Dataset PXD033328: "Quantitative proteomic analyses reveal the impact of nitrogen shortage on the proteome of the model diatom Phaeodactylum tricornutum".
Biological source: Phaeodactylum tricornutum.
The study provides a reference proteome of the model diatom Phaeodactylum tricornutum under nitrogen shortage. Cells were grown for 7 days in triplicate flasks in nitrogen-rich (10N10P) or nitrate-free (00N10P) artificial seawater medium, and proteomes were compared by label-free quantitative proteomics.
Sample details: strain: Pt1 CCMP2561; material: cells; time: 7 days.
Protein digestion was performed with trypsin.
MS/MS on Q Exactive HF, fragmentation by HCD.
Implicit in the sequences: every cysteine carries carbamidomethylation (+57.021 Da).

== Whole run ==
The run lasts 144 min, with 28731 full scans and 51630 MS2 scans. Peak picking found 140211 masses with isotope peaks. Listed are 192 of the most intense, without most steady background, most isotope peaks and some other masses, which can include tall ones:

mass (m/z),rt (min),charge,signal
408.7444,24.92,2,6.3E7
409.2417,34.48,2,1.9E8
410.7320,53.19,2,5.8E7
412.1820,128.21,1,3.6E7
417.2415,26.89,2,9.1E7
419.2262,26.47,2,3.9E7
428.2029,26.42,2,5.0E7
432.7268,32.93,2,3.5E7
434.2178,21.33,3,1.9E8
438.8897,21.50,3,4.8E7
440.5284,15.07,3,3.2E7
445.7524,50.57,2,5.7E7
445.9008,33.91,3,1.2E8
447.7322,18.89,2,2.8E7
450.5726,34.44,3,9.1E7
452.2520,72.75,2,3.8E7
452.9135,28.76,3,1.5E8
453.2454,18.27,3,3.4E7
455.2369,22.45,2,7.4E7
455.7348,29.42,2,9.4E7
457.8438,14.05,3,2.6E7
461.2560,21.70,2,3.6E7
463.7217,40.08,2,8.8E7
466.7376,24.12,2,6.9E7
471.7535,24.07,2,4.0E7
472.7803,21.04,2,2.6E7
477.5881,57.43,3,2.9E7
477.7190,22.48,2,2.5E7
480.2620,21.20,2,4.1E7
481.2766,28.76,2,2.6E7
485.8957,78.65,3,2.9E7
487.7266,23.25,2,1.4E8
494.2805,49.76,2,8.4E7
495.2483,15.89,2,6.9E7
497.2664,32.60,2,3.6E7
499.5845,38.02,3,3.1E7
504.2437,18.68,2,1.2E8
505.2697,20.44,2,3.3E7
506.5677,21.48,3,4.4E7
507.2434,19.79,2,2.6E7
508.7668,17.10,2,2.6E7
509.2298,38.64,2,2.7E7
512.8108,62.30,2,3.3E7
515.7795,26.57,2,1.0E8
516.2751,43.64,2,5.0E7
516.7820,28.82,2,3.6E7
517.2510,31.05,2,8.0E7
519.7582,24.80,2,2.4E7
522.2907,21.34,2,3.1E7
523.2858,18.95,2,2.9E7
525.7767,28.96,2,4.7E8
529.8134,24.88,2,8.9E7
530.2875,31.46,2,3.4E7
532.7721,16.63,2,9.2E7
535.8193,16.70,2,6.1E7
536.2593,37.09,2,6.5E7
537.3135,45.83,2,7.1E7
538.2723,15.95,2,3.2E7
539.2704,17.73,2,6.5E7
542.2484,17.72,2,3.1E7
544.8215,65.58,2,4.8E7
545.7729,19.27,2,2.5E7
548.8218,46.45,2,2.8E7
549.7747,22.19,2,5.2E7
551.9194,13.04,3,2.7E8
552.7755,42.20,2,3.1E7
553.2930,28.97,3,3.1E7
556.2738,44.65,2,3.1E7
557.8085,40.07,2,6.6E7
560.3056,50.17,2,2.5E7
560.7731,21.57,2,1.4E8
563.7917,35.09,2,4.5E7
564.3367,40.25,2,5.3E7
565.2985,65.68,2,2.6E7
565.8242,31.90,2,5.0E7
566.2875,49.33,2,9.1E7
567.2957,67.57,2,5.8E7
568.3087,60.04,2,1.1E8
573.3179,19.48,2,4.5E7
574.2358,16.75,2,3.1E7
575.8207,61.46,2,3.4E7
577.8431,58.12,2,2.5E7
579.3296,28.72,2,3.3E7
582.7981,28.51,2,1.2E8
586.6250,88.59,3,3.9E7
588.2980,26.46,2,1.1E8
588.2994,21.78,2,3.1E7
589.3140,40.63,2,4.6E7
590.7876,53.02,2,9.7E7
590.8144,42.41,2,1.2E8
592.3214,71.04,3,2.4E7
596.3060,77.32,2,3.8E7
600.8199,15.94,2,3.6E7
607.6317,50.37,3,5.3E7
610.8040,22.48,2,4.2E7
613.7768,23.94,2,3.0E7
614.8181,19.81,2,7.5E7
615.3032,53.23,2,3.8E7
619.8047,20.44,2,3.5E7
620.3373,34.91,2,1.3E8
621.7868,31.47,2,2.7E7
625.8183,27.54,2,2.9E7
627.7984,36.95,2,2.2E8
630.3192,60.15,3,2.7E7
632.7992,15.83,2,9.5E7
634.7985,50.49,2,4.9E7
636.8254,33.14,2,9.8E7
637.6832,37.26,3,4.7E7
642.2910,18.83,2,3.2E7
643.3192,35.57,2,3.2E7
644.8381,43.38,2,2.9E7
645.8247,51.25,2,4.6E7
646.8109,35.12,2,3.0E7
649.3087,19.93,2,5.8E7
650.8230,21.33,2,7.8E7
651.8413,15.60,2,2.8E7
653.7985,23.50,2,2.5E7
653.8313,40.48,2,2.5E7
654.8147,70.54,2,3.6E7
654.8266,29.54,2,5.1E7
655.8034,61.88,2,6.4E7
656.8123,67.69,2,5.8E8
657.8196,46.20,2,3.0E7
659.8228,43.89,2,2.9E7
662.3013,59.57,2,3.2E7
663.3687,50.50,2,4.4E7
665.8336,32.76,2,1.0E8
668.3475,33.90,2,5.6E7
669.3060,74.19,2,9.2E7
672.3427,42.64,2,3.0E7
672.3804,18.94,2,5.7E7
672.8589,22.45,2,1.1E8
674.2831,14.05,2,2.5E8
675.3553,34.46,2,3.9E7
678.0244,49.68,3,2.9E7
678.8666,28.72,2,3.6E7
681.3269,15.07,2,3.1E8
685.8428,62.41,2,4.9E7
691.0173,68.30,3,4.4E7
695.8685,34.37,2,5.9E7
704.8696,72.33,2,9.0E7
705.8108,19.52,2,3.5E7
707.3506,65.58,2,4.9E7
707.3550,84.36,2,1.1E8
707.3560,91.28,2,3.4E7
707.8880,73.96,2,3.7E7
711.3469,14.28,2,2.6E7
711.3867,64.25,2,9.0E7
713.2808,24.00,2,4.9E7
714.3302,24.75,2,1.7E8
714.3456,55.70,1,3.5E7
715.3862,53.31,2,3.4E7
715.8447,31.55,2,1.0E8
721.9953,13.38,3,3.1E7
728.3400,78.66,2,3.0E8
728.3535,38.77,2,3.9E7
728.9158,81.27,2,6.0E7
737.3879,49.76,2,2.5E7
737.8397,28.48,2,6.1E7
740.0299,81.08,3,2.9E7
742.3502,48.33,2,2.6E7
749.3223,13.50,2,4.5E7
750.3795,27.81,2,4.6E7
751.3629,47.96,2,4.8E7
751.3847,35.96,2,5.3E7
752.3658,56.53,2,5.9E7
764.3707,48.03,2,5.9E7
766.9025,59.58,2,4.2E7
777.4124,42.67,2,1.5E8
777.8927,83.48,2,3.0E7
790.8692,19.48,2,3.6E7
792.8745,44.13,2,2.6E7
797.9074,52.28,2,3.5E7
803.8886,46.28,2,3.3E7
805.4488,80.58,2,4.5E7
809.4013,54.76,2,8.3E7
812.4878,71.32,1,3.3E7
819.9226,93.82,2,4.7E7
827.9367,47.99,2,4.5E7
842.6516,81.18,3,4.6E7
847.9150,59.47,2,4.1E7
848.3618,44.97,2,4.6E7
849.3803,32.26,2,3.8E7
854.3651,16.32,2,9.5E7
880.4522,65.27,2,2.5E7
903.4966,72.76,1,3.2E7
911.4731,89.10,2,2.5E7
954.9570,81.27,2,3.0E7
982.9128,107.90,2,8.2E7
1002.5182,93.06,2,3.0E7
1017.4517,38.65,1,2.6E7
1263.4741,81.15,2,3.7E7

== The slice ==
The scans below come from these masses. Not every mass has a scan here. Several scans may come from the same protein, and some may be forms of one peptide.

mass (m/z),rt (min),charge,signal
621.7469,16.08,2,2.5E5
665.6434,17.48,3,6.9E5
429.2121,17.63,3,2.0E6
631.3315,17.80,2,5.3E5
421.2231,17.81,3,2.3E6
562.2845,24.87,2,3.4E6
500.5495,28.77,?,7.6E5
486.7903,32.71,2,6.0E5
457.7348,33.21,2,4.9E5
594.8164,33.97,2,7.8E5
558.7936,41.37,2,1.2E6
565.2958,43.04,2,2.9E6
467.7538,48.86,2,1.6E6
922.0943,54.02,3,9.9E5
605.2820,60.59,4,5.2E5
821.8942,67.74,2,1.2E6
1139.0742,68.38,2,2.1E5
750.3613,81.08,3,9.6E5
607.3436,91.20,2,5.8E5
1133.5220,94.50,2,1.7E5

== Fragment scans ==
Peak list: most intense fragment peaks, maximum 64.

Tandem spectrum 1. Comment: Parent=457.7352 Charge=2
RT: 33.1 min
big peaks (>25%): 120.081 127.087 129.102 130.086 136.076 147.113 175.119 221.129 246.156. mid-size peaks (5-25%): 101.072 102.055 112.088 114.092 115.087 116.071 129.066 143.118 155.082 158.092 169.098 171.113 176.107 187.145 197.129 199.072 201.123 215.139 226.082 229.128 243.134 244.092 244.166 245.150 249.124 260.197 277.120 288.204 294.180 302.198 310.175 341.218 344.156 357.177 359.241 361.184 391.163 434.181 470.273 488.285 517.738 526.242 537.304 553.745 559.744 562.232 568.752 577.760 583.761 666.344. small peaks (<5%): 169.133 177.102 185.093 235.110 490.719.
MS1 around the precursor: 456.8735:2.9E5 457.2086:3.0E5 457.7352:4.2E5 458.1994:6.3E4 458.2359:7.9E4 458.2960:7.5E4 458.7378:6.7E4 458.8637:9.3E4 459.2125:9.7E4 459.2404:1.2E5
Candidates, best first:
1) TFENLYK, probable, 90%
From: MRPL25 domain-containing protein (PTTT1_LOCUS28715, A0A8J9S9B4)
Peak assignments: Imm-E = 102.055, Imm-F = 120.081, y1-18 = 129.102, y1-17 = 130.086, Imm-Y = 136.076, y1 = 147.113, a2 = 221.129, b2 = 249.124, y2 = 310.175, int ENL = 357.177, int FEN = 391.163, y4 = 537.304, y5 = 666.344

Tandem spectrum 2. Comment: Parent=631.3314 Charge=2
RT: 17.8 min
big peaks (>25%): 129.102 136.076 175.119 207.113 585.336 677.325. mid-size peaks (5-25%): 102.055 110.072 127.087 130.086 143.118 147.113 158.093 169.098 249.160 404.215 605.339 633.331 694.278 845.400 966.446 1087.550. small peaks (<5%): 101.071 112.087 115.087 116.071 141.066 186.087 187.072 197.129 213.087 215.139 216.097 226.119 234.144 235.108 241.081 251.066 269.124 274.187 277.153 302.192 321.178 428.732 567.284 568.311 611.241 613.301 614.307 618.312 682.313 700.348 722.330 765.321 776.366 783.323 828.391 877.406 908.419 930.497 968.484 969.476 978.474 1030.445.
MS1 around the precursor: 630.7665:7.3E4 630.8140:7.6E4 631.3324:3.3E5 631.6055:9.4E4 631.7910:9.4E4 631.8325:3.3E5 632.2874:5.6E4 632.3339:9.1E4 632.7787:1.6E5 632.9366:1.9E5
Candidates, best first:
1) YIERDPALER, secure, 98%
From: ATP-dependent clp protease ATP-binding subunit (clpC, A0A6B9XNB8)
Peak assignments: Imm-E = 102.055, Imm-R-17 = 112.087, Imm-Y = 136.076, y1-17 = 158.093, int PA = 169.098, y1 = 175.119, int DP = 213.087, a2 = 249.160, b2 = 277.153, y7^2 = 428.732, y5-17 = 568.311, y5 = 585.336, b5 = 677.325, b7-17 = 828.391, b7 = 845.400, y8-17 = 968.484, b9 = 1087.550

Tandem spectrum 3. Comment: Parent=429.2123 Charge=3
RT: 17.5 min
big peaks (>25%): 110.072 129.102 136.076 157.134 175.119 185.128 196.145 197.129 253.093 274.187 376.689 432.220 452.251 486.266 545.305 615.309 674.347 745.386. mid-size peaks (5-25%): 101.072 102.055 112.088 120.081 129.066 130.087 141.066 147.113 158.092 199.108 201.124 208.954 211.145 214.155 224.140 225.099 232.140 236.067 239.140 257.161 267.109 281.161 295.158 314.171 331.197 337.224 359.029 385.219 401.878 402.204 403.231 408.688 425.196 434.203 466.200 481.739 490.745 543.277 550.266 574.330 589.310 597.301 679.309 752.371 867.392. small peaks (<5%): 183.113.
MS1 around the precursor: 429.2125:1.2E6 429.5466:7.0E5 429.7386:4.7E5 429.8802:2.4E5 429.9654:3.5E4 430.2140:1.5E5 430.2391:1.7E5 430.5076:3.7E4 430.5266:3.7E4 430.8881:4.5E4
Candidates, best first:
1) QLLDHEM(+15.99)EVR, secure, 99%
From: ATP-dependent clp protease ATP-binding subunit (clpC, A0A6B9XNB8)
Peak assignments: a1 = 101.072, Imm-E = 102.055, Imm-H = 110.072, Imm-R-17 = 112.088, y1-17 = 158.092, y1 = 175.119, a2 = 214.155, b2-18 = 224.140, y2-17 = 257.161, y2 = 274.187, b5-18^2 = 295.158, b3-18 = 337.224, y6-64^2 = 376.689, y3-18 = 385.219, y3 = 403.231, y6^2 = 408.688, y7-64^2 = 434.203, b4-18 = 452.251, y7^2 = 466.200, y4-64 = 486.266, y4 = 550.266, b5-18 = 589.310, y5-64 = 615.309, y5 = 679.309, y6-64 = 752.371, y7-64 = 867.392

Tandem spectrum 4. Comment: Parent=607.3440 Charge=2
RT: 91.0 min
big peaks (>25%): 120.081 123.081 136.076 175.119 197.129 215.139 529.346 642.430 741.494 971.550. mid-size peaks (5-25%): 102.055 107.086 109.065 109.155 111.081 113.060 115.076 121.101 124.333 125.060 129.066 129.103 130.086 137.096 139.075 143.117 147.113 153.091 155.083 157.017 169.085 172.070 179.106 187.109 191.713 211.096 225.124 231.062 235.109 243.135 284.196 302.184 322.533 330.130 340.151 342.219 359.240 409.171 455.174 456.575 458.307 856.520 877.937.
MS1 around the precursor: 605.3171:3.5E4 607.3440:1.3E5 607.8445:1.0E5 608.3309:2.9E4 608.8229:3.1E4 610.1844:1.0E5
Candidates, best first:
1) EIDDVIAVLAR, secure, 99%
From: ATP-dependent clp protease ATP-binding subunit (clpC, A0A6B9XNB8)
Peak assignments: a1 = 102.055, y1 = 175.119, a2 = 215.139, b2-18 = 225.124, int DD = 231.062, b2 = 243.135, int VIA = 284.196, int DDV = 330.130, b3-18 = 340.151, y3-17 = 342.219, y3 = 359.240, b4-18 = 455.174, y4 = 458.307, y5 = 529.346, y6 = 642.430, y7 = 741.494, y8 = 856.520, y9 = 971.550

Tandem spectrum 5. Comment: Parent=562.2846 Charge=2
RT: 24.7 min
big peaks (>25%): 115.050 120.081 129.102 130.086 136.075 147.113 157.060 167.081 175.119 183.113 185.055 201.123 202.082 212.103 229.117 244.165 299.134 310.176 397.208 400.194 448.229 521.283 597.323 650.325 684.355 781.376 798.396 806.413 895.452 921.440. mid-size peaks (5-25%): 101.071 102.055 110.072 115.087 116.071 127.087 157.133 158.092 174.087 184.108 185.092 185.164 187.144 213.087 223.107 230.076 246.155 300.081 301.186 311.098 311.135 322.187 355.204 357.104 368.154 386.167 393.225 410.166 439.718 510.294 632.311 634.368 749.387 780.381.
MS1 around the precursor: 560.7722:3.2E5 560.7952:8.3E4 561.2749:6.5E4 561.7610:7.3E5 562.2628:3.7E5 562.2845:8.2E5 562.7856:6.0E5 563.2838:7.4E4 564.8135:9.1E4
Candidates, best first:
1) LDPNSSLSYK, secure, 99%
From: Uncharacterized protein (PHATR_43934, B5Y4T6)
Peak assignments: y1-18 = 129.102, y1-17 = 130.086, Imm-Y = 136.075, y1 = 147.113, a2 = 201.123, b2 = 229.117, int PNS = 299.134, y2 = 310.176, int PNSS = 386.167, y3 = 397.208, y8-17^2 = 439.718, y8^2 = 448.229, y4 = 510.294, y5 = 597.323, y6 = 684.355, y7-18 = 780.381, y7-17 = 781.376, y7 = 798.396, y8 = 895.452

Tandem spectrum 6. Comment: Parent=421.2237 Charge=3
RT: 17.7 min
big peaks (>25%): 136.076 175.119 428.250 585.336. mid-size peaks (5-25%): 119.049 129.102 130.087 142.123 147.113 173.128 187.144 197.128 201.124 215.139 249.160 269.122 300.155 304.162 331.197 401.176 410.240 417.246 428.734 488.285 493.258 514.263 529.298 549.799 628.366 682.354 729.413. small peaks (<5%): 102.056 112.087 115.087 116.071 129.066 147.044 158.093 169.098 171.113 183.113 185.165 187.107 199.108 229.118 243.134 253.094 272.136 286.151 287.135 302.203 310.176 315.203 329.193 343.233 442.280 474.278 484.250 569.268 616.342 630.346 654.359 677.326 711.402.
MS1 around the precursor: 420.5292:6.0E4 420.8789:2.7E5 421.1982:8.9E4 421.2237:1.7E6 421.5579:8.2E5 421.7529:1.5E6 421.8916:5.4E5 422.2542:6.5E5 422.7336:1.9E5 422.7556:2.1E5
Same neutral mass as scan 2, at another charge and at about the same time. Recurring here: scan 2's b5, y1, y5 and y7^2.
Candidates, best first:
1) YIERDPALER, secure, 99%
From: ATP-dependent clp protease ATP-binding subunit (clpC, A0A6B9XNB8)
Peak assignments: Imm-E = 102.056, Imm-R-17 = 112.087, Imm-Y = 136.076, y1-17 = 158.093, int PA = 169.098, y1 = 175.119, int IE-28 = 215.139, int IE = 243.134, a2 = 249.160, int RD = 272.136, y2-18 = 286.151, y2-17 = 287.135, y2 = 304.162, int ERD = 401.176, y3 = 417.246, y7^2 = 428.734, y8-18^2 = 484.250, y4 = 488.285, y8^2 = 493.258, int IERD = 514.263, y9^2 = 549.799, y5 = 585.336, b5 = 677.326, y6-18 = 682.354

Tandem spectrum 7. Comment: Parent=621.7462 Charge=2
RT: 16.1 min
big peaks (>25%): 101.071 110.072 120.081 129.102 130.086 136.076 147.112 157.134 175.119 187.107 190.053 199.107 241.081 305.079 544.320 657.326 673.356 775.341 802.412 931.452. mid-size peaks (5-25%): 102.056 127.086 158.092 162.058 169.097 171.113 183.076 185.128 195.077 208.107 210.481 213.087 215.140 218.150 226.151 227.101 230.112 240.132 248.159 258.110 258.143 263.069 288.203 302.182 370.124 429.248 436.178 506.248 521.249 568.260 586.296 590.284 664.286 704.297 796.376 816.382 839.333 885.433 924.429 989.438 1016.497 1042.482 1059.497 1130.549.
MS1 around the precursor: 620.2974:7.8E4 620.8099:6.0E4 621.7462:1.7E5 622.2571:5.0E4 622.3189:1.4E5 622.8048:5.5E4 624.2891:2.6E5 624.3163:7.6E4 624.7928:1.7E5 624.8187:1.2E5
Candidates, best first:
1) (+42.01)-M(+15.99)DVAM(+15.99)DEETK, secure, 99%
From: Uncharacterized protein (PTTT1_LOCUS7050, A0A8J9X1P5)
Peak assignments: Imm-E = 102.056, y1-18 = 129.102, y1-17 = 130.086, y1 = 147.112, a1 = 162.058, b1 = 190.053, b2-64 = 241.081, y2 = 248.159, b2 = 305.079, y4 = 506.248, y7-64 = 775.341, y9-64 = 989.438

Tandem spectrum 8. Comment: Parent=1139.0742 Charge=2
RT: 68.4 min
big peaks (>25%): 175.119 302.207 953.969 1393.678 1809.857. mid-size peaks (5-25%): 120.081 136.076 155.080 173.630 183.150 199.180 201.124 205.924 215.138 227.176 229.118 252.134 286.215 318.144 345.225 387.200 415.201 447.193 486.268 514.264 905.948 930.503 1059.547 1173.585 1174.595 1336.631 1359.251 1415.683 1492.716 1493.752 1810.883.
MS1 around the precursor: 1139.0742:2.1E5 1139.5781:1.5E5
Candidates, best first:
1) LIGSPPGYVGYNEGGQLTEAVR, secure, 99%
From: ATP-dependent clp protease ATP-binding subunit (clpC, A0A6B9XNB8)
Peak assignments: Imm-Y = 136.076, int PG = 155.080, y1 = 175.119, a2 = 199.180, int LT = 215.138, b2 = 227.176, int PPG = 252.134, int PGY = 318.144, y3 = 345.225, int PPGY = 415.201, int PPGYV = 514.264, y9 = 930.503, y18^2 = 953.969, y10 = 1059.547, y11 = 1173.585, y11+i = 1174.595, y12 = 1336.631, y13 = 1393.678, y17 = 1809.857

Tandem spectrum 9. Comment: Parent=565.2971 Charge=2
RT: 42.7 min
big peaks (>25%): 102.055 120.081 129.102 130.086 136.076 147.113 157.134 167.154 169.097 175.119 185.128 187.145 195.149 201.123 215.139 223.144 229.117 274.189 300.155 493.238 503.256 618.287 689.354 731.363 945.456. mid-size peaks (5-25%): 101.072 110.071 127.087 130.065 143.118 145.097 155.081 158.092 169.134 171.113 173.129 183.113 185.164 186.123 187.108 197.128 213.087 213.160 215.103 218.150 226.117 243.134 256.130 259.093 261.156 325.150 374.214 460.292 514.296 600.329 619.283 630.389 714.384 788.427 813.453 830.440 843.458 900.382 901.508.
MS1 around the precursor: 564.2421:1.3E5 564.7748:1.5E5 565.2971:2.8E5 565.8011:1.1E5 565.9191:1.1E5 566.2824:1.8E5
Candidates, best first:
1) AIDVLDEAGAR, secure, 99%
From: ATP-dependent clp protease ATP-binding subunit (clpC, A0A6B9XNB8)
Peak assignments: Imm-E = 102.055, a2 = 157.134, y1-17 = 158.092, y1 = 175.119, b2 = 185.128, b3 = 300.155, y4 = 374.214, y5 = 503.256, y6 = 618.287, y7 = 731.363, y8 = 830.440, y9 = 945.456

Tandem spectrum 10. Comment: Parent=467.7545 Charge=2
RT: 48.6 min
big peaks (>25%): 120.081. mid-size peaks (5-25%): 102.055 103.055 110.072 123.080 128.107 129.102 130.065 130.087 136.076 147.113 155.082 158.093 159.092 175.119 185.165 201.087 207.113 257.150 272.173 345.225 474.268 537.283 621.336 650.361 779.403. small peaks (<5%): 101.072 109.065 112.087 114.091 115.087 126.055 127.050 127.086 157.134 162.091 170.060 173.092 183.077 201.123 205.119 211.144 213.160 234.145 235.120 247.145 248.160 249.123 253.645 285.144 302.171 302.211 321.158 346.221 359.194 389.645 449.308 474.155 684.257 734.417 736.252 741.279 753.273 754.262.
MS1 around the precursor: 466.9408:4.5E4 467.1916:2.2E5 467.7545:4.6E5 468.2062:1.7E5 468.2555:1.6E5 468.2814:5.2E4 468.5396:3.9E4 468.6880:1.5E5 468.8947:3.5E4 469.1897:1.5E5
Candidates, best first:
1) EAIFEGIR, secure, 99%
From: Uncharacterized protein (PTTT1_LOCUS38974, A0A8J9X7T2)
Peak assignments: a1 = 102.055, Imm-R-17 = 112.087, Imm-F = 120.081, y1-17 = 158.093, a2 = 173.092, y1 = 175.119, b2-18 = 183.077, b2 = 201.087, y3 = 345.225, y4 = 474.268, y5 = 621.336, y6 = 734.417

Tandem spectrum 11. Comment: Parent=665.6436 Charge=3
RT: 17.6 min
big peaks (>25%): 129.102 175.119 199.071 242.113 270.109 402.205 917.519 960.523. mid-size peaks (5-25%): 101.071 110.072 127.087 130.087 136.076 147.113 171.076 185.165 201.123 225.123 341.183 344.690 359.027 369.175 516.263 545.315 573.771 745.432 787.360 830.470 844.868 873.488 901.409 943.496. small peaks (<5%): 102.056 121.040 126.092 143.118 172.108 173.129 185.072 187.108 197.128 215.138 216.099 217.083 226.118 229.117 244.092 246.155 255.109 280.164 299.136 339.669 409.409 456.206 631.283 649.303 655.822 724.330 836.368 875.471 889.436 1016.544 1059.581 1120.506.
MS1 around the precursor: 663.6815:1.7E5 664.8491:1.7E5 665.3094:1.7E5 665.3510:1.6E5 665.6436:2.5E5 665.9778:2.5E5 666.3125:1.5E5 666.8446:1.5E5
Candidates, best first:
1) KLDTM(+15.99)QDDLDDREVER as its M+1 isotope, probable, 85%
From: Transmembrane protein (PTTT1_LOCUS4432, A0A8J9RZZ3)
Peak assignments: Imm-Q = 101.071, Imm-E = 102.056, y1 = 175.119, y5^2 = 344.690, y6^2 = 402.205, y8^2 = 516.263, y9^2 = 573.771, y10^2 = 631.283, y7-17 = 901.409

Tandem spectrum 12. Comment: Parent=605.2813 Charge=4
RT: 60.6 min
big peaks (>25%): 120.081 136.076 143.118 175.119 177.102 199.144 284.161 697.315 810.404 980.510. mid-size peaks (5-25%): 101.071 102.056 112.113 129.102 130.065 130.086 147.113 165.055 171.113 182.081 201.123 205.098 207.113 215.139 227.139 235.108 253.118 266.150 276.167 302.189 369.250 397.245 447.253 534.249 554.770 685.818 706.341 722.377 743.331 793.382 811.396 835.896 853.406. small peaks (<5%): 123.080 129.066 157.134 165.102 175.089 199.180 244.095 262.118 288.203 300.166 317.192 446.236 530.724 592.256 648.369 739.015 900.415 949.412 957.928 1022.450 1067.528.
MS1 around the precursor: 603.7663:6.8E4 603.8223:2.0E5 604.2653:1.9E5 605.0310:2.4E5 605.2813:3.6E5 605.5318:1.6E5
Candidates, best first:
1) GFGLENEGKDFDRDDYLEAAR as its M+1 isotope, probable, 85%
2) GFGLEN(+0.98)EGKDFDRDDYLEAAR, outside chance, 10%
From: Uncharacterized protein (PTTT1_LOCUS25558, A0A8J9TDT2)
Peak assignments, taking the likeliest candidate: Imm-E = 102.056, Imm-F = 120.081, Imm-Y = 136.076, y1 = 175.119, a2 = 177.102, b2 = 205.098, b3 = 262.118, y3-17 = 300.166, y3 = 317.192, y4 = 446.236, y9^2 = 554.770, y11^2 = 685.818, y6 = 722.377, y12^2 = 743.331, y14^2 = 835.896, y15^2 = 900.415

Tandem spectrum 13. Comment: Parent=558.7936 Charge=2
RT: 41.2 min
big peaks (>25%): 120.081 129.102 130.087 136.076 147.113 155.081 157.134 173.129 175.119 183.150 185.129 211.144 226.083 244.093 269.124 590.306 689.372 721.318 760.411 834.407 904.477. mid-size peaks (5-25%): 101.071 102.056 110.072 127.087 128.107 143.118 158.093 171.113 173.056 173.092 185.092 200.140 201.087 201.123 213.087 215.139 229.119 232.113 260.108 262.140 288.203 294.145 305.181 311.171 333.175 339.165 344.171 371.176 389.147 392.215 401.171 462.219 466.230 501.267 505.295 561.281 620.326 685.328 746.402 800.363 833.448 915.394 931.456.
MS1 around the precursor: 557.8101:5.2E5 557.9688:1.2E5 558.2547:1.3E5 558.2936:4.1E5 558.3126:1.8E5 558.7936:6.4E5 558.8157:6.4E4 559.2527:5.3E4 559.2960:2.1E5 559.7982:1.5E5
Candidates, best first:
1) ENIAVTQWR, probable, 90%
From: NADP-dependent oxidoreductase domain-containing protein (PHATRDRAFT_47510, B7G3M5)
Peak assignments: Imm-Q = 101.071, a1 = 102.056, y1-17 = 158.093, y1 = 175.119, b2-18 = 226.083, b2 = 244.093, b3-18 = 339.165, y2-17 = 344.171, y4 = 590.306, y5 = 689.372, y6 = 760.411
Likely interfering peptide: LPGNIDLSGTK (2+, m/z 557.81): y1 = 147.113, b2 = 211.144, y3 = 305.181, y4 = 392.215, y5 = 505.295, y6 = 620.326, y9 = 904.477

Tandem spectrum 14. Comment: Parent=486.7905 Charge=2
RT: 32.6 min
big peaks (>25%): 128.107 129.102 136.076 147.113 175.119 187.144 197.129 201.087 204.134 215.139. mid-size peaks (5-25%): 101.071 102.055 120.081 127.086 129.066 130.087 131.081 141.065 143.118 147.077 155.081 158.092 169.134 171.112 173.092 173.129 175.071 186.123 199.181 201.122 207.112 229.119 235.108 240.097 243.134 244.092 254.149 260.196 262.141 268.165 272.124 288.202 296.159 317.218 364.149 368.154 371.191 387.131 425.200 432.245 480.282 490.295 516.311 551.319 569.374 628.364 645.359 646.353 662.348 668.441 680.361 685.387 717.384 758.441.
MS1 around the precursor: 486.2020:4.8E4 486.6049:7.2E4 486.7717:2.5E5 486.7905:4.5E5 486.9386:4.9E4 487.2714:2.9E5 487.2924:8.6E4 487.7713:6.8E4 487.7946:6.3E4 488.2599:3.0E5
Candidates, best first:
1) TLLEQQLK, secure, 99%
From: Uncharacterized protein (PTTT1_LOCUS25558, A0A8J9TDT2)
Peak assignments: Imm-Q = 101.071, Imm-E = 102.055, y1-18 = 129.102, y1-17 = 130.087, y1 = 147.113, a2 = 187.144, b2-18 = 197.129, b2 = 215.139, y2 = 260.196, int LEQ = 371.191, y4 = 516.311, y5 = 645.359, y6 = 758.441

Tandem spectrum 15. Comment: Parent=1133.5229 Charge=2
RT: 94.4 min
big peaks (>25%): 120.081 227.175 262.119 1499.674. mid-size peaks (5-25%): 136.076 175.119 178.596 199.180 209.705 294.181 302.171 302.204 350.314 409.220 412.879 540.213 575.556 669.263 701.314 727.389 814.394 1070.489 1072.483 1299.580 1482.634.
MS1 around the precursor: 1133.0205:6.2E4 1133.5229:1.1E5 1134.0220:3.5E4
Candidates, best first:
1) LLFNYDPSQDEEIYEAYR as its M+1 isotope, probable, 90%
From: NADP-dependent oxidoreductase domain-containing protein (PHATRDRAFT_47510, B7G3M5)
Peak assignments: Imm-F = 120.081, Imm-Y = 136.076, y1 = 175.119, a2 = 199.180, b2 = 227.175, int FN = 262.119, y3 = 409.220, y5 = 701.314, y6 = 814.394, y8 = 1072.483, y12-17 = 1482.634, y12 = 1499.674

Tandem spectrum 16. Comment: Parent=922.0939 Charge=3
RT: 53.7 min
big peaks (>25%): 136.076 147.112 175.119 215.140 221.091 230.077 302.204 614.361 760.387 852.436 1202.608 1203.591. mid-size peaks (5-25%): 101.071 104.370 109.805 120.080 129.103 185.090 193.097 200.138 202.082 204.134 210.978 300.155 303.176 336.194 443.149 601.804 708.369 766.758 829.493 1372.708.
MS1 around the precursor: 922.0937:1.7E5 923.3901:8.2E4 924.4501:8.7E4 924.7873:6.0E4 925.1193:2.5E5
Candidates, best first:
1) DNSSGINEDEPSFGLGSNDSKPTIAGR, probable, 90%
From: ATP-dependent clp protease ATP-binding subunit (clpC, A0A6B9XNB8)
Peak assignments: Imm-F = 120.080, y1 = 175.119, int PS = 185.090, a2 = 202.082, int TI = 215.140, b2 = 230.077, y3 = 303.176, b5-18 = 443.149, y12^2 = 601.804, y6 = 614.361, y15^2 = 760.387, y8 = 829.493, y17^2 = 852.436, y12 = 1202.608, y14 = 1372.708

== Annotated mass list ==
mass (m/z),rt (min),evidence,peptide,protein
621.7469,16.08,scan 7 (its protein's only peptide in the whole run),(+42.01)-M(+15.99)DVAM(+15.99)DEETK,Uncharacterized protein (A0A8J9X1P5) (rests on one peptide)
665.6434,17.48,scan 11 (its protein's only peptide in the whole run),KLDTM(+15.99)QDDLDDREVER as its M+1 isotope,Transmembrane protein (A0A8J9RZZ3) (rests on one peptide)
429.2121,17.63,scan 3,QLLDHEM(+15.99)EVR,clpC
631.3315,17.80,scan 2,YIERDPALER,clpC
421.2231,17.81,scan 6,YIERDPALER,clpC
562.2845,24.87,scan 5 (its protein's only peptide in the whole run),LDPNSSLSYK,Uncharacterized protein (B5Y4T6) (rests on one peptide)
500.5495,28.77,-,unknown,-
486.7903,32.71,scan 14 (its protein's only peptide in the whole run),TLLEQQLK,Uncharacterized protein (A0A8J9TDT2) (rests on one peptide)
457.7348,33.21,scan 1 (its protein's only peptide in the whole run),TFENLYK,MRPL25 domain-containing protein (A0A8J9S9B4) (rests on one peptide)
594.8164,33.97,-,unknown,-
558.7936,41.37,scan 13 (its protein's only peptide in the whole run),ENIAVTQWR,NADP-dependent oxidoreductase domain-containing protein (B7G3M5) (rests on one peptide)
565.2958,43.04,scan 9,AIDVLDEAGAR,clpC
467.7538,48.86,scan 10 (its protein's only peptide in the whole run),EAIFEGIR,Uncharacterized protein (A0A8J9X7T2) (rests on one peptide)
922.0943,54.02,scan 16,DNSSGINEDEPSFGLGSNDSKPTIAGR,clpC
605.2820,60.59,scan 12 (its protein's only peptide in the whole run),GFGLENEGKDFDRDDYLEAAR as its M+1 isotope,Uncharacterized protein (A0A8J9TDT2) (rests on one peptide)
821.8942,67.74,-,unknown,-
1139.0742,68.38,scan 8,LIGSPPGYVGYNEGGQLTEAVR,clpC
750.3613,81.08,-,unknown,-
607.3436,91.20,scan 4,EIDDVIAVLAR,clpC
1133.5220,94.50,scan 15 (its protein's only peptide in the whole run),LLFNYDPSQDEEIYEAYR as its M+1 isotope,NADP-dependent oxidoreductase domain-containing protein (B7G3M5) (rests on one peptide)

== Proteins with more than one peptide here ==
- Scans 2, 3, 4, 6, 8, 9 and 16: 6 peptides of ATP-dependent clp protease ATP-binding subunit (clpC, A0A6B9XNB8). These scans cover residues 198-208, 333-342, 401-411, 451-460, 601-622 and 891-917 of its 926 residues.
- Scans 12 and 14: 2 peptides of Uncharacterized protein (PTTT1_LOCUS25558, A0A8J9TDT2). These scans cover residues 27-47 and 96-103 of its 177 residues.
- Scans 13 and 15: 2 peptides of NADP-dependent oxidoreductase domain-containing protein (PHATRDRAFT_47510, B7G3M5). These scans cover residues 61-78 and 345-353 of its 381 residues.